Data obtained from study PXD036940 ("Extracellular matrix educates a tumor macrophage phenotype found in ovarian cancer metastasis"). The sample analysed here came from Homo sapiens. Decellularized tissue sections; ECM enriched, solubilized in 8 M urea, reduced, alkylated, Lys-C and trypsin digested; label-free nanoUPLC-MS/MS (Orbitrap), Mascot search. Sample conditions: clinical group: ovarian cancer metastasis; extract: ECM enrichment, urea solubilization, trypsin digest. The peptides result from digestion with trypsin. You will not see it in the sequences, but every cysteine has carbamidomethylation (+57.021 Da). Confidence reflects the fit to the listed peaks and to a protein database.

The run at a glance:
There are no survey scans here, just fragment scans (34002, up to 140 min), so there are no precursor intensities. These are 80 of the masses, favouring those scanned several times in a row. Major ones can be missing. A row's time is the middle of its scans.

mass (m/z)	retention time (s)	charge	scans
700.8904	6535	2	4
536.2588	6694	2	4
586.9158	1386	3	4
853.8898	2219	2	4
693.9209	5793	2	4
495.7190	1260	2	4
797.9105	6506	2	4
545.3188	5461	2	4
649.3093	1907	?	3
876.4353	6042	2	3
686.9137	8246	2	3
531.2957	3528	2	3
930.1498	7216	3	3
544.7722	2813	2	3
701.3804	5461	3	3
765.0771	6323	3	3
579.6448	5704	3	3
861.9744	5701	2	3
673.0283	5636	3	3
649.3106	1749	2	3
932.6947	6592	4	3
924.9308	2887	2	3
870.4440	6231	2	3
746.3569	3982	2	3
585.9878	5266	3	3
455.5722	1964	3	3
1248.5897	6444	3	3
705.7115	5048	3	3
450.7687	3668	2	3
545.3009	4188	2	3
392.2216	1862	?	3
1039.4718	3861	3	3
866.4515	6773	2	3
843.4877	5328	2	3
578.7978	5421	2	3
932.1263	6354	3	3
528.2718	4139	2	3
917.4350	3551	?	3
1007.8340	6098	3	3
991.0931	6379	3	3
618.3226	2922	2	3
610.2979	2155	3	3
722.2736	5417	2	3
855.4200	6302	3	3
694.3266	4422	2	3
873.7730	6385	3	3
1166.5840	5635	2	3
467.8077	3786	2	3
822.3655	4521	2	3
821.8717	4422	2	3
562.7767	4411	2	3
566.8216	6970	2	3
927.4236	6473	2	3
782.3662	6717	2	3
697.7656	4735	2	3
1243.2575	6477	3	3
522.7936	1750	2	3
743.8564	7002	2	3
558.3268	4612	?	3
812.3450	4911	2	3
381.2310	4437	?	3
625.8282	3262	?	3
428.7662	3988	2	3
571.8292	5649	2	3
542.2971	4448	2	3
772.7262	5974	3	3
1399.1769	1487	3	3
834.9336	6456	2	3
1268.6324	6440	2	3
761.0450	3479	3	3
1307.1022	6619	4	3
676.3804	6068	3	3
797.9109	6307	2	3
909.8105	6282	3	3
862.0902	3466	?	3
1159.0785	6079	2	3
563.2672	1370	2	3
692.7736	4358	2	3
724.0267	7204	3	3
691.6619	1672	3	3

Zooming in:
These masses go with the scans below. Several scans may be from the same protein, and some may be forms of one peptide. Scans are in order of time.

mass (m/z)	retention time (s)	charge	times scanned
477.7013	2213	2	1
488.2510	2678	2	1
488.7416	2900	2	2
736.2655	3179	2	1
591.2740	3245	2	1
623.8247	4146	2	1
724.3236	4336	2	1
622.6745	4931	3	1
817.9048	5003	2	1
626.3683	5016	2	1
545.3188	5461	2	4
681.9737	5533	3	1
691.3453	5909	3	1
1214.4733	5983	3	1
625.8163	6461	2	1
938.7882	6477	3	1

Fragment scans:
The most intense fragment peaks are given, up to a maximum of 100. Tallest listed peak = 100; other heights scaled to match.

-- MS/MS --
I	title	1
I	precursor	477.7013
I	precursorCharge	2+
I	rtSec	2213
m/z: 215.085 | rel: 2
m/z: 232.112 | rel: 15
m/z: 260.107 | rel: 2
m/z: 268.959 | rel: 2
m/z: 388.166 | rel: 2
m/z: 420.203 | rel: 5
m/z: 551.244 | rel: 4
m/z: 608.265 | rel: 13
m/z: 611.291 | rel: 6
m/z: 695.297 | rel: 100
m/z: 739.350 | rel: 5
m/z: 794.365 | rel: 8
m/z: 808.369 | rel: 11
Matched peaks:
- 420.203: y4
- 551.244: y5
- 608.265: y6
- 695.297: y7
- 794.365: y8
- 260.107: b2
- 232.112: a2
Assignment: CVSGMGMGR (confidence 99%)
Protein: Fibrillin-1 (FBN1, P35555)

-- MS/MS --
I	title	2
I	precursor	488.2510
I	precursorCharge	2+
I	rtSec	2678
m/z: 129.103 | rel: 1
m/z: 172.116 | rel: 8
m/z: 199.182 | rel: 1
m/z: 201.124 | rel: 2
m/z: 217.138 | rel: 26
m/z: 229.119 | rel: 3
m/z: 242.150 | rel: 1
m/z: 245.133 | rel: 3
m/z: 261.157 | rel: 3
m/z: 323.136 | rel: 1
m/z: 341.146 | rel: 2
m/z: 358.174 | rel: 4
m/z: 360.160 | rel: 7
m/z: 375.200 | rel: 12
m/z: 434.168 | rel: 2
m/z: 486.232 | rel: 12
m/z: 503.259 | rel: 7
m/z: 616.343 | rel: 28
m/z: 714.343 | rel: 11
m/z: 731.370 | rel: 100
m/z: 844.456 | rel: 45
Matched peaks:
- 261.157: y2
- 375.200: y3
- 503.259: y4
- 616.343: y5
- 731.370: y6
- 844.456: y7
- 245.133: b2
- 360.160: b3
- 129.103: y1-18
- 358.174: y3-17
- 486.232: y4-17
- 714.343: y6-17
- 217.138: a2
- 201.124: int(LD-28)
- 229.119: int(LD)
- 242.150: int(LQ)
Assignment: MLDLQNNK (confidence 99%)
Protein: Asporin (ASPN, Q9BXN1)

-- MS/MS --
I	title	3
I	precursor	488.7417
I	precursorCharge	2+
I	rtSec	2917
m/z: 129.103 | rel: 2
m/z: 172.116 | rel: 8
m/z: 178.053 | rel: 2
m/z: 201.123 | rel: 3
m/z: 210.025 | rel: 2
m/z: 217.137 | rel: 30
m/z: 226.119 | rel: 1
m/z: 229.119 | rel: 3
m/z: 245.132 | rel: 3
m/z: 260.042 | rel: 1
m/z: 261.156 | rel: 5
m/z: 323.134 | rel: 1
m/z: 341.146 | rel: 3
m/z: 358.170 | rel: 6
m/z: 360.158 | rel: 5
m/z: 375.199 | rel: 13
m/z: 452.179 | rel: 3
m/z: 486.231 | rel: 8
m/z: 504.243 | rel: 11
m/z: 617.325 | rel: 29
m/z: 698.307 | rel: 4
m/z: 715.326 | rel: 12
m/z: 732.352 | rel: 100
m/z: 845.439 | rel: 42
Compared with scan 2, this peptide measures about 0.98 Da heavier. Recurring here: that scan's b2, b3, y2 and y3. Shifted by that mass: scan 2's y4 to 504.243, y5 to 617.325, y6 to 732.352, y7 to 845.439.
Matched peaks:
- 261.156: y2
- 375.199: y3
- 504.243: y4
- 617.325: y5
- 732.352: y6
- 845.439: y7
- 245.132: b2
- 360.158: b3
- 129.103: y1-18
- 358.170: y3-17
- 486.231: y4-18
- 715.326: y6-17
- 217.137: a2
- 201.123: int(LD-28)
- 229.119: int(LD)
Assignment: MLDLQ[Deamidated]NNK (confidence 98%)
Protein: Asporin (ASPN, Q9BXN1)

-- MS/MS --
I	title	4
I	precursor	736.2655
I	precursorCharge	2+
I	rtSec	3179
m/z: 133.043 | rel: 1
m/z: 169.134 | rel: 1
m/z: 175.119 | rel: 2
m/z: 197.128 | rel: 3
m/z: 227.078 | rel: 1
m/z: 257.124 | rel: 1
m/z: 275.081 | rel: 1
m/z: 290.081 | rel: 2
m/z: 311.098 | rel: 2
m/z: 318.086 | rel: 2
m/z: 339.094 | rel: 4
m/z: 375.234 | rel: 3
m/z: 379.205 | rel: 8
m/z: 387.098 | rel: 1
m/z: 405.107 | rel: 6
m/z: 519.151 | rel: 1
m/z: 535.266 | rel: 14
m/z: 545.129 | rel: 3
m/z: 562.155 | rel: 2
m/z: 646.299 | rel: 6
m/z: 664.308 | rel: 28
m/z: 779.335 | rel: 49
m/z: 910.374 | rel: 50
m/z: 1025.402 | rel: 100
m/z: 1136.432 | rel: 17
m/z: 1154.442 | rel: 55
Matched peaks:
- 175.119: y1
- 375.234: y3
- 535.266: y4
- 664.308: y5
- 779.335: y6
- 910.374: y7
- 1025.402: y8
- 1154.442: y9
- 318.086: b2
- 562.155: b4
- 646.299: y5-18
- 1136.432: y9-18
- 545.129: b4-17
- 290.081: int(CE)
- 387.098: int(CED-18)
- 405.107: int(CED)
- 133.043: Imm-C(cam)
Assignment: [Carbamyl]-NCEDMDECSIR (confidence 85%)
Protein: Fibrillin-1 (FBN1, P35555)

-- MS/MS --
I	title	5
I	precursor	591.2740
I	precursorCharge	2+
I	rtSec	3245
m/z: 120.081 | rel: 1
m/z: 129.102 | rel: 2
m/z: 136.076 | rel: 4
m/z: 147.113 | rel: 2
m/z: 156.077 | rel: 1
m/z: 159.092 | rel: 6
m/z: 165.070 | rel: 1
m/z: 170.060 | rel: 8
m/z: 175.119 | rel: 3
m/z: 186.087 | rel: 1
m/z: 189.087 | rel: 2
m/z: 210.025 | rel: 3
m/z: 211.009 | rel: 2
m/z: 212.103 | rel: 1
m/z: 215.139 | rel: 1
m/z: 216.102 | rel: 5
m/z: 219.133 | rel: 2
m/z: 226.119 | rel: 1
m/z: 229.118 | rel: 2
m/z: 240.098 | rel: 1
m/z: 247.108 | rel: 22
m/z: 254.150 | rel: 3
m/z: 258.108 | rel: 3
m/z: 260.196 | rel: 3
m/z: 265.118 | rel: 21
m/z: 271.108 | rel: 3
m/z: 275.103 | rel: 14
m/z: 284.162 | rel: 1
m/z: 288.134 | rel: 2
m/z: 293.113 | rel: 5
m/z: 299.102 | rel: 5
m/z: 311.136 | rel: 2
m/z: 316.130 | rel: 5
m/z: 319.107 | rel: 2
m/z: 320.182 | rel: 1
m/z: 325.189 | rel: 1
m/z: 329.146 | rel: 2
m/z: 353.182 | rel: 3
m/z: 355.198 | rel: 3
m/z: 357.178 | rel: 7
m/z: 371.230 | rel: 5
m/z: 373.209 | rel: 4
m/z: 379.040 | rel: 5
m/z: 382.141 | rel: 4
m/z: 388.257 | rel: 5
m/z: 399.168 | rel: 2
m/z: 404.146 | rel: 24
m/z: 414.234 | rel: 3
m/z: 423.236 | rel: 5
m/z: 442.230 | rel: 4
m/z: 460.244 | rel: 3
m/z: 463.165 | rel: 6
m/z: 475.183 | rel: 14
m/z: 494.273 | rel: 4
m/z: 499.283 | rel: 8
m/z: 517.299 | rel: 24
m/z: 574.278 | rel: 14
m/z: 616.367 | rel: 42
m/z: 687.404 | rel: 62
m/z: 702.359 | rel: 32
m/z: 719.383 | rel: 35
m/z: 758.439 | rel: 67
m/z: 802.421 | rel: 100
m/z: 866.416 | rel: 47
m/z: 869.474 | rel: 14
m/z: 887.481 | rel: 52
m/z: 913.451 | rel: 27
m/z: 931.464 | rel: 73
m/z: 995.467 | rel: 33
Matched peaks:
- 175.119: y1
- 423.236: y3
- 494.273: y4
- 719.383: y6
- 866.416: y7
- 995.467: y8
- 316.130: b2
- 463.165: b3
- 702.359: y6-17
- 802.421: y7-64
- 931.464: y8-64
- 399.168: b3-64
- 288.134: a2
- 120.081: Imm-F
- 159.092: Imm-W
Assignment: WEM[Oxidation]QPATFR (confidence 99%)
Protein: Asporin (ASPN, Q9BXN1)

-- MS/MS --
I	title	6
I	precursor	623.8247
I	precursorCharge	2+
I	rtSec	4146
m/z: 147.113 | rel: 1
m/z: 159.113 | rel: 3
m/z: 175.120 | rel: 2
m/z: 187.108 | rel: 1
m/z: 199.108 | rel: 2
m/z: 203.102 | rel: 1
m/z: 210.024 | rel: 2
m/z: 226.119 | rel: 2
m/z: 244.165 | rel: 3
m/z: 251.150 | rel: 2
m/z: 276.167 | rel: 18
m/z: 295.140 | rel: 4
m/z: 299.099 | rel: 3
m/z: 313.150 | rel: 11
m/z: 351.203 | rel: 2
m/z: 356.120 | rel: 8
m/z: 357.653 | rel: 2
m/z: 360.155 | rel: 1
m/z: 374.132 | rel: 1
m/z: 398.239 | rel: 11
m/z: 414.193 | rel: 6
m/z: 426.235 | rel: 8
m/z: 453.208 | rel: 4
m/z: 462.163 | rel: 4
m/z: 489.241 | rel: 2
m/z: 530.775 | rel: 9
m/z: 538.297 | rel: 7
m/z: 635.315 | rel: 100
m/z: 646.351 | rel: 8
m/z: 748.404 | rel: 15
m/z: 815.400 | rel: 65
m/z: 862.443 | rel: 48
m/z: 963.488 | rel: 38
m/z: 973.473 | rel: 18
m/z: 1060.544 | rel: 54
Matched peaks:
- 175.120: y1
- 276.167: y2
- 635.315: y5
- 748.404: y6
- 862.443: y7
- 963.488: y8
- 1060.544: y9
- 530.775: y9^2
- 187.108: b2
- 159.113: a2
- 199.108: int(PT)
- 295.140: int(PTN-18)
- 313.150: int(PTN)
- 360.155: int(PFD)
- 426.235: int(PTNI)
Assignment: SVPTNIPFDTR (confidence 99%)
Protein: Asporin (ASPN, Q9BXN1)

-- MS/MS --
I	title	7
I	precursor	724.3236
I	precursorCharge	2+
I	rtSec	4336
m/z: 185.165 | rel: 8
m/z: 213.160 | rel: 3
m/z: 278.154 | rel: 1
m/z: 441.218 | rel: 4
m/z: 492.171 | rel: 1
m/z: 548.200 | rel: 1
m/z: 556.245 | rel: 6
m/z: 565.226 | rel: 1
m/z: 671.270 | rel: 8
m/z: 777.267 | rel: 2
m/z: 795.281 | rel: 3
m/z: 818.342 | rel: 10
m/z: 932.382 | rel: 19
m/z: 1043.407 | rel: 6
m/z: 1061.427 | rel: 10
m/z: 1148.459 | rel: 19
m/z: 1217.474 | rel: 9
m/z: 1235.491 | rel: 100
Matched peaks:
- 278.154: y2
- 441.218: y3
- 556.245: y4
- 671.270: y5
- 818.342: y6
- 932.382: y7
- 1061.427: y8
- 1148.459: y9
- 1235.491: y10
- 213.160: b2
- 1043.407: y8-18
- 1217.474: y10-18
- 185.165: a2
- 492.171: int(NFDD)
Assignment: LVSSENFDDYMK (confidence 99%)
Protein: Fatty acid-binding protein, adipocyte (FABP4, P15090) (or a close relative)

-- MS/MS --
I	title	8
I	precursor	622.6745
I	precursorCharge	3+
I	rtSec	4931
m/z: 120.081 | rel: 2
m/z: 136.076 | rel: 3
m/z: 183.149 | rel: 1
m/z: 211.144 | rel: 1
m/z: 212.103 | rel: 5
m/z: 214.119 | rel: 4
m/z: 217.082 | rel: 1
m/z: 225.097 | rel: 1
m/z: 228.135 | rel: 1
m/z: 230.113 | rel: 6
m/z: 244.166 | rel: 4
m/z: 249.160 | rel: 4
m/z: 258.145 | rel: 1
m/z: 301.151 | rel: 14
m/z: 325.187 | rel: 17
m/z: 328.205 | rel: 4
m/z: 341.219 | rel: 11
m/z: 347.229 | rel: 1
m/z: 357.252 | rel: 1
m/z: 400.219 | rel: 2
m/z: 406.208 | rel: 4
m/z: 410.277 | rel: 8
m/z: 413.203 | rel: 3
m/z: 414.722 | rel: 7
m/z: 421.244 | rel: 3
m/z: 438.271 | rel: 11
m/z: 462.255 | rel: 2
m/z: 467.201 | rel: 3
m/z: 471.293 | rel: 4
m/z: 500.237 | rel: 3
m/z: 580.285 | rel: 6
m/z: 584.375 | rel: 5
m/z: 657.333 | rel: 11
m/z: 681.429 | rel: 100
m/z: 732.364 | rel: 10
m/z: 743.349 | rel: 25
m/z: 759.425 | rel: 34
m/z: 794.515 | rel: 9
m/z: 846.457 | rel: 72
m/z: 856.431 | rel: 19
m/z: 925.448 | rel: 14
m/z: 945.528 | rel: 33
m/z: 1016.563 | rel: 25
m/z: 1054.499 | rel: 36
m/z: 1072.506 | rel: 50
Matched peaks:
- 244.166: y2
- 357.252: y3
- 471.293: y4
- 584.375: y5
- 681.429: y6
- 341.219: y6^2
- 794.515: y7
- 743.349: b6
- 856.431: b7
- 1072.506: b9
- 925.448: b8-18
- 1054.499: b9-18
- 249.160: a2
- 183.149: int(IP-28)
- 211.144: int(IP)
- 217.082: int(SE)
- 225.097: int(SH)
- 228.135: int(LN)
- 325.187: int(PLN)
- 438.271: int(IPLN)
- 467.201: int(SHNQ)
- 136.076: Imm-Y
Assignment: YLSHNQLSEIPLNLPK (confidence 99%)
Protein: Asporin (ASPN, Q9BXN1)

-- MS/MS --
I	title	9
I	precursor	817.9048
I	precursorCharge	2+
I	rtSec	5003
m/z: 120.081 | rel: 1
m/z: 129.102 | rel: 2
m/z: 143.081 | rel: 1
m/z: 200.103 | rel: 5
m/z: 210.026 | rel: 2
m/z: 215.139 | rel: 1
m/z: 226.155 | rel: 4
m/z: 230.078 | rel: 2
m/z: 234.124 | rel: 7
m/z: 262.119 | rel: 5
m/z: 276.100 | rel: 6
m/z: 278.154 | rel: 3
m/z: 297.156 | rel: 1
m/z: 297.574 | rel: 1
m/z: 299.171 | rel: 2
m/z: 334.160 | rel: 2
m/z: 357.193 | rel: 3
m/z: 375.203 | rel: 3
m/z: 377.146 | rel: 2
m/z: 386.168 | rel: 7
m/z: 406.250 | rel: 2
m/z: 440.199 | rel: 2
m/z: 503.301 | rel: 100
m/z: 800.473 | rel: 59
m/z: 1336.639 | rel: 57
Matched peaks:
- 278.154: y2
- 406.250: y3
- 503.301: y4
- 800.473: y7
- 1336.639: y11
- 143.081: b1
- 200.103: b2
- 299.171: b3
- 129.102: y1-18
- 226.155: int(PK)
- 230.078: int(ND)
- 377.146: int(NDF)
- 386.168: int(GVND)
- 120.081: Imm-F
Assignment: [Carbamyl]-VGVNDFCPTVPKMK (confidence 85%)
Protein: Asporin (ASPN, Q9BXN1)

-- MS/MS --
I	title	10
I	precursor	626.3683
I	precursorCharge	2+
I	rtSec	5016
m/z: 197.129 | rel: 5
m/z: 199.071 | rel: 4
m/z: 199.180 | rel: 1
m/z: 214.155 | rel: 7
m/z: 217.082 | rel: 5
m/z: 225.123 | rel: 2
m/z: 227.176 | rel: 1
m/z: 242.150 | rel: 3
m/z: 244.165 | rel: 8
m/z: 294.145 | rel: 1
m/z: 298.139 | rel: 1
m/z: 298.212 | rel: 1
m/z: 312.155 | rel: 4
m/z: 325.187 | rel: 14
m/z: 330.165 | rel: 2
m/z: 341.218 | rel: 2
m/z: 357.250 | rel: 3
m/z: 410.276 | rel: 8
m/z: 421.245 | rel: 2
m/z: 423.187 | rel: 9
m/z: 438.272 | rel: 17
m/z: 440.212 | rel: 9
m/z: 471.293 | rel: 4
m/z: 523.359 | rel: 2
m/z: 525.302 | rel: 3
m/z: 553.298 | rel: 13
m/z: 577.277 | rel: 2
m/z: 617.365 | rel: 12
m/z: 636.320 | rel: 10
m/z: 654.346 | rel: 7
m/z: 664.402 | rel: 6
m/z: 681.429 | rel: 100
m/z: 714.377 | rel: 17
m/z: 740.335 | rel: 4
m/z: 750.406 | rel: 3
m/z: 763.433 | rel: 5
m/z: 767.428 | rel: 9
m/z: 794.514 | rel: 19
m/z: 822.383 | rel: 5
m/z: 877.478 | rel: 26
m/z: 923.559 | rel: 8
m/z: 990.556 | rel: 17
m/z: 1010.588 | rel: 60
Compared with scan 8, the neutral mass is about 614.28 Da lighter. Recurring here: that scan's y2, y3, y4, y6, y6^2 and y7. Shifted by that mass: scan 8's b7 to 242.150 (b2 here).
Matched peaks:
- 244.165: y2
- 357.250: y3
- 471.293: y4
- 681.429: y6
- 341.218: y6^2
- 794.514: y7
- 923.559: y8
- 1010.588: y9
- 242.150: b2
- 664.402: y6-17
- 225.123: b2-17
- 312.155: b3-17
- 440.212: b4-18
- 553.298: b5-18
- 763.433: b7-18
- 877.478: b8-18
- 990.556: b9-18
- 214.155: a2
- 617.365: precursor-18^2
- 199.071: int(SE-18)
- 217.082: int(SE)
- 325.187: int(PLN)
- 330.165: int(LSE)
- 438.272: int(IPLN)
Assignment: QLSEIPLNLPK (confidence 99%)
Protein: Asporin (ASPN, Q9BXN1)

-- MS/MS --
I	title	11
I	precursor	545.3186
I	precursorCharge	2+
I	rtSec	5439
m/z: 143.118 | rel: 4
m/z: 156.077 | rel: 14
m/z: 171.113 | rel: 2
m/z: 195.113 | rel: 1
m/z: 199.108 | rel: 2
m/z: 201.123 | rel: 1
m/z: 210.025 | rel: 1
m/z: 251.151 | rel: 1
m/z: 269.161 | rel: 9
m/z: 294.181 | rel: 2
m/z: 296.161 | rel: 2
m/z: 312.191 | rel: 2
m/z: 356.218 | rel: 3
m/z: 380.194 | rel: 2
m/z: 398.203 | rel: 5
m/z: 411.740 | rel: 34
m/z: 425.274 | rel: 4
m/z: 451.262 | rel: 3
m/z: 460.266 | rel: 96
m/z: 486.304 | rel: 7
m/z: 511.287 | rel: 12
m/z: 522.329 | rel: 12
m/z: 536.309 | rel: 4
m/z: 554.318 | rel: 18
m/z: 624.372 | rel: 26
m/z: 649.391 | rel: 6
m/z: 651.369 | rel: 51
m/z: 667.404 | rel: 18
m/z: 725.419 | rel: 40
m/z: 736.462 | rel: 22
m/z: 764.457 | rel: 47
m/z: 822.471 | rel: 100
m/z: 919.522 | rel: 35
Matched peaks:
- 156.077: y1
- 269.161: y2
- 398.203: y3
- 511.287: y4
- 624.372: y5
- 725.419: y6
- 822.471: y7
- 411.740: y7^2
- 919.522: y8
- 460.266: y8^2
- 171.113: b2
- 251.151: y2-18
- 380.194: y3-18
- 451.262: y8-18^2
- 143.118: a2
- 536.309: precursor-18^2
- 195.113: int(PP)
- 199.108: int(PT)
- 294.181: int(PTL-18)
- 296.161: int(PPT)
- 312.191: int(PTL)
- 356.218: int(LLE)
- 425.274: int(PTLL)
- 522.329: int(PPTLL)
- 554.318: int(PTLLE)
- 651.369: int(PPTLLE)
- 667.404: int(PTLLEL)
Assignment: GLPPTLLELH (confidence 99%)
Protein: Asporin (ASPN, Q9BXN1)

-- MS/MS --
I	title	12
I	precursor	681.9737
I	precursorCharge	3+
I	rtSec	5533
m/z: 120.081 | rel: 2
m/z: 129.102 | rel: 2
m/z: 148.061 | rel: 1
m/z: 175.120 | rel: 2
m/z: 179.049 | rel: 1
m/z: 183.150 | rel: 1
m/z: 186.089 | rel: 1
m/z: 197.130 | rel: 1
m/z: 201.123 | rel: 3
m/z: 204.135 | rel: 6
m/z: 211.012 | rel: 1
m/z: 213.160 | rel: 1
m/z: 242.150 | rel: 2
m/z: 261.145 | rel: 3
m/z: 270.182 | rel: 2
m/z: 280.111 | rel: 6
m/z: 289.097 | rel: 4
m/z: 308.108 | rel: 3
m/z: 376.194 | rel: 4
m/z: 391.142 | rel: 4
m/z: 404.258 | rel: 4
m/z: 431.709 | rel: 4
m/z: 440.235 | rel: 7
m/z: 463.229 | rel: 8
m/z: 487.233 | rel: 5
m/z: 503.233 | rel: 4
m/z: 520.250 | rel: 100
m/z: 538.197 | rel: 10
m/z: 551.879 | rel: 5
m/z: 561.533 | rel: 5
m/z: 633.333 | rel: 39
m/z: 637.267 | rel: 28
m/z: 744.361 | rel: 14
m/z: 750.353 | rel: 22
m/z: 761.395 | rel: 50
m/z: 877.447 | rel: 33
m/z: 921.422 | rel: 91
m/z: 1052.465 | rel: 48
Matched peaks:
- 175.120: y1
- 376.194: y3
- 463.229: y4
- 520.250: y5
- 633.333: y6
- 761.395: y7
- 921.422: y8
- 1052.465: y9
- 308.108: b2
- 538.197: b4
- 637.267: b5
- 750.353: b6
- 744.361: y7-17
- 391.142: b3-18
- 280.111: a2
- 213.160: int(VL)
- 242.150: int(LQ)
- 289.097: int(CQ)
- 487.233: int(LQNM)
- 120.081: Imm-F
Assignment: CFTEVLQNMCQIGSSNR (confidence 99%)
Protein: Fibrillin-1 (FBN1, P35555)

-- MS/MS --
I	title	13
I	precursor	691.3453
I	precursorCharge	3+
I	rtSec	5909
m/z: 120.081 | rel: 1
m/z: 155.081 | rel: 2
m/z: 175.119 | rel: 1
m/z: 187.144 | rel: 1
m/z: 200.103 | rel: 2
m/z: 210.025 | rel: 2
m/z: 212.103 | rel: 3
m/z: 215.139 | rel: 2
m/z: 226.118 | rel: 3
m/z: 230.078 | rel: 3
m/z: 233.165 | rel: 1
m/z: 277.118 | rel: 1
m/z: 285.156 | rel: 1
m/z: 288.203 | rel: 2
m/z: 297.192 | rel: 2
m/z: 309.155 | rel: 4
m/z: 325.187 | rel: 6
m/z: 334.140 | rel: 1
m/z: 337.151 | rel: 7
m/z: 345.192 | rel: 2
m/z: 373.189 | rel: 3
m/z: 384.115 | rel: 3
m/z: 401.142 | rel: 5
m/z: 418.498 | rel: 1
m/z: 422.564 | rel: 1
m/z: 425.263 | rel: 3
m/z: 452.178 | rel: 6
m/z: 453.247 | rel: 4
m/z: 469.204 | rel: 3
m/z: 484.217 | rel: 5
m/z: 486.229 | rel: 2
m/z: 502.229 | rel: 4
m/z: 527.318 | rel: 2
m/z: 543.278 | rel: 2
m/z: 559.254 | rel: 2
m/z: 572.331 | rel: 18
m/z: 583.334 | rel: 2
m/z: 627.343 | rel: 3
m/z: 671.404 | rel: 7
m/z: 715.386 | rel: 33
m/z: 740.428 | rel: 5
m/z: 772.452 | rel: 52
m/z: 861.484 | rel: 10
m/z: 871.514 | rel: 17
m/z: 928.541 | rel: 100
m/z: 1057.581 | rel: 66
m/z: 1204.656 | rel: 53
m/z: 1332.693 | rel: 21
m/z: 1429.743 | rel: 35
Matched peaks:
- 175.119: y1
- 288.203: y2
- 425.263: y3
- 572.331: y4
- 671.404: y5
- 772.452: y6
- 871.514: y7
- 928.541: y8
- 1057.581: y9
- 1204.656: y10
- 1332.693: y12
- 1429.743: y13
- 715.386: y13^2
- 230.078: b2
- 401.142: b4
- 384.115: b4-17
- 155.081: int(PG)
- 226.118: int(PGA)
- 277.118: int(FE)
- 285.156: int(NGI)
- 334.140: int(FEG)
- 373.189: int(PGAF)
- 502.229: int(PGAFE)
- 559.254: int(PGAFEG)
- 120.081: Imm-F
Assignment: DNNGIEPGAFEGVTVFHIR (confidence 99%)
Protein: Asporin (ASPN, Q9BXN1)

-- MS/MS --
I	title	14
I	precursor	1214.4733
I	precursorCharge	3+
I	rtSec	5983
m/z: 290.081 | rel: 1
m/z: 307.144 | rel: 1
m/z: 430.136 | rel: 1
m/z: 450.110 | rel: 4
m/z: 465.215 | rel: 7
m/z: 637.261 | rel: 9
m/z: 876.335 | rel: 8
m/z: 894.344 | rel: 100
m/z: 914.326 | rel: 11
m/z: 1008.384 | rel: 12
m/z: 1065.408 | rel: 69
Matched peaks:
- 307.144: y2
- 465.215: y4
- 637.261: y6
- 894.344: y8
- 1008.384: y9
- 1065.408: y10
- 290.081: b2
- 450.110: b3
- 914.326: b7
- 876.335: y8-18
- 430.136: int(PCGN[Deamidated])
Assignment: CECPFGYILAGNECVDTDECSVGNPCGN[Deamidated]GTCK (confidence 85%)
Protein: Fibrillin-1 (FBN1, P35555)

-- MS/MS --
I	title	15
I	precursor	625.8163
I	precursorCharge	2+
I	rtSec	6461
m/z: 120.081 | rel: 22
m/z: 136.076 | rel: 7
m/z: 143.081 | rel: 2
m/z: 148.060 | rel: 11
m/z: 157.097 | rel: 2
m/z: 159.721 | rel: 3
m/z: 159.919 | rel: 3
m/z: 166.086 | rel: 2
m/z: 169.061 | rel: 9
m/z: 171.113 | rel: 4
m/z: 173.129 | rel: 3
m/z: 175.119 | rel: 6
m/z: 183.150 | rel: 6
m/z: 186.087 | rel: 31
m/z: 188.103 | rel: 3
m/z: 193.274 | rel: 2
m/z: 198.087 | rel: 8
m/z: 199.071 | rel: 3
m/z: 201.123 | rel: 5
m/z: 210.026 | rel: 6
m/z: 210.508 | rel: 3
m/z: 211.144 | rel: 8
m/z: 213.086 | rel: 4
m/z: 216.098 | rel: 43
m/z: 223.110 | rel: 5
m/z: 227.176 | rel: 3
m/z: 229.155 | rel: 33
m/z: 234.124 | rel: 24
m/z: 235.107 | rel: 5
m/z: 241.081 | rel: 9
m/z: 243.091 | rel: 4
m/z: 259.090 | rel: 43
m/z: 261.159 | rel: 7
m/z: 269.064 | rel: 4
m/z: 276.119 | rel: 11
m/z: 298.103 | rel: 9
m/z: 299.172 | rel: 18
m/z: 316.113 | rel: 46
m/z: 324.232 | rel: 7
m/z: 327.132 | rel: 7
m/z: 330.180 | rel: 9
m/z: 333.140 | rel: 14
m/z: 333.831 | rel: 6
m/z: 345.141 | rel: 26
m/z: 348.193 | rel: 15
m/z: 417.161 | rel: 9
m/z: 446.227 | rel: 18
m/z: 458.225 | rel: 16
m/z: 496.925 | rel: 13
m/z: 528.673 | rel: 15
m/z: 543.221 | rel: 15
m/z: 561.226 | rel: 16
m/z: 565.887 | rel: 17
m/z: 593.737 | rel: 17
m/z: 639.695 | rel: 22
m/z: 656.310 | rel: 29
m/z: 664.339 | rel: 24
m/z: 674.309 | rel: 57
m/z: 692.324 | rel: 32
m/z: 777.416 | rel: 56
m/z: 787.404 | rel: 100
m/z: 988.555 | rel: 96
Matched peaks:
- 148.060: y1
- 276.119: y2
- 333.140: y3
- 446.227: y4
- 216.098: b2
- 345.141: b3
- 458.225: b4
- 692.324: b6
- 259.090: y2-17
- 316.113: y3-17
- 198.087: b2-18
- 199.071: b2-17
- 327.132: b3-18
- 674.309: b6-18
- 787.404: b7-18
- 188.103: a2
- 171.113: int(LG)
- 173.129: int(IS-28)
- 186.087: int(GQ)
- 201.123: int(IS)
- 227.176: int(IL)
- 235.107: int(SF)
- 261.159: int(FI)
- 299.172: int(LGQ)
- 330.180: int(ISF-18)
- 348.193: int(ISF)
- 120.081: Imm-F
Assignment: NTEISFILGQE (confidence 99%)
Protein: Fatty acid-binding protein, adipocyte (FABP4, P15090)

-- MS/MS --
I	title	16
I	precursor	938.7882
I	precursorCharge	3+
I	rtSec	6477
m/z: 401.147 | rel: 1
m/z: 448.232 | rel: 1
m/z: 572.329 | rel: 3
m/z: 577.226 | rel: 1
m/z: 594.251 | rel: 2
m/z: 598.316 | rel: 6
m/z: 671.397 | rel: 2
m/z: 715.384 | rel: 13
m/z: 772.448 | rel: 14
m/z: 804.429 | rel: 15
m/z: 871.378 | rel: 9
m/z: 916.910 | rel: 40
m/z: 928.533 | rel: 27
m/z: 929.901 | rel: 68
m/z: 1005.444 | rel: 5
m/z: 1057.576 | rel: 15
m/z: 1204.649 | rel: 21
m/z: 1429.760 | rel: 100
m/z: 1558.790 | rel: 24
Compared with scan 13, the neutral mass is about 742.33 Da heavier. Recurring here: scan 13's y4, y5, y6, y8, y9, y10, y13 and y13^2.
Matched peaks:
- 572.329: y4
- 671.397: y5
- 772.448: y6
- 928.533: y8
- 1057.576: y9
- 1204.649: y10
- 1429.760: y13
- 715.384: y13^2
- 1558.790: y14
- 401.147: b4-18
Assignment: EMSANPLDNNGIEPGAFEGVTVFHIR (confidence 90%)
Protein: Asporin (ASPN, Q9BXN1)

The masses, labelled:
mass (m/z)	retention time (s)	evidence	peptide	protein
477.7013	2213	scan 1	CVSGMGMGR	FBN1
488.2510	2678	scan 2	MLDLQNNK	ASPN
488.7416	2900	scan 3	MLDLQ[Deamidated]NNK	ASPN
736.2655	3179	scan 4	[Carbamyl]-NCEDMDECSIR	FBN1
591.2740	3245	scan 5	WEM[Oxidation]QPATFR	ASPN
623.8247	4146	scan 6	SVPTNIPFDTR	ASPN
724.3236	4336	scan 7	LVSSENFDDYMK	FABP4 (or a close relative)
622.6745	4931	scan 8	YLSHNQLSEIPLNLPK	ASPN
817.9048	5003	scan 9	[Carbamyl]-VGVNDFCPTVPKMK	ASPN
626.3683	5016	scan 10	QLSEIPLNLPK	ASPN
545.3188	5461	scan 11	GLPPTLLELH	ASPN
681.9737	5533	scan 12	CFTEVLQNMCQIGSSNR	FBN1
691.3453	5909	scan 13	DNNGIEPGAFEGVTVFHIR	ASPN
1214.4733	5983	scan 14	CECPFGYILAGNECVDTDECSVGNPCGN[Deamidated]GTCK	FBN1
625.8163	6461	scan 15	NTEISFILGQE	FABP4
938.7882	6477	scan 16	EMSANPLDNNGIEPGAFEGVTVFHIR	ASPN

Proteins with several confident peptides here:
- Scans 1, 4, 12 and 14: 4 peptides of Fibrillin-1 (FBN1, P35555). These scans cover residues 569-579, 2151-2182, 2339-2355 and 2686-2694 of its 2871 residues.
- Scans 2, 3, 5, 6, 8, 9, 10, 11, 13 and 16: 9 peptides of Asporin (ASPN, Q9BXN1). These scans cover residues 95-113, 156-171, 201-226, 238-247, 327-340 and 357-365 of its 380 residues.
- Scans 7 and 15: 2 peptides of Fatty acid-binding protein, adipocyte (FABP4, P15090). These scans cover residues 11-22 and 60-70 of its 132 residues. 1 of the peptides could also come from a close relative.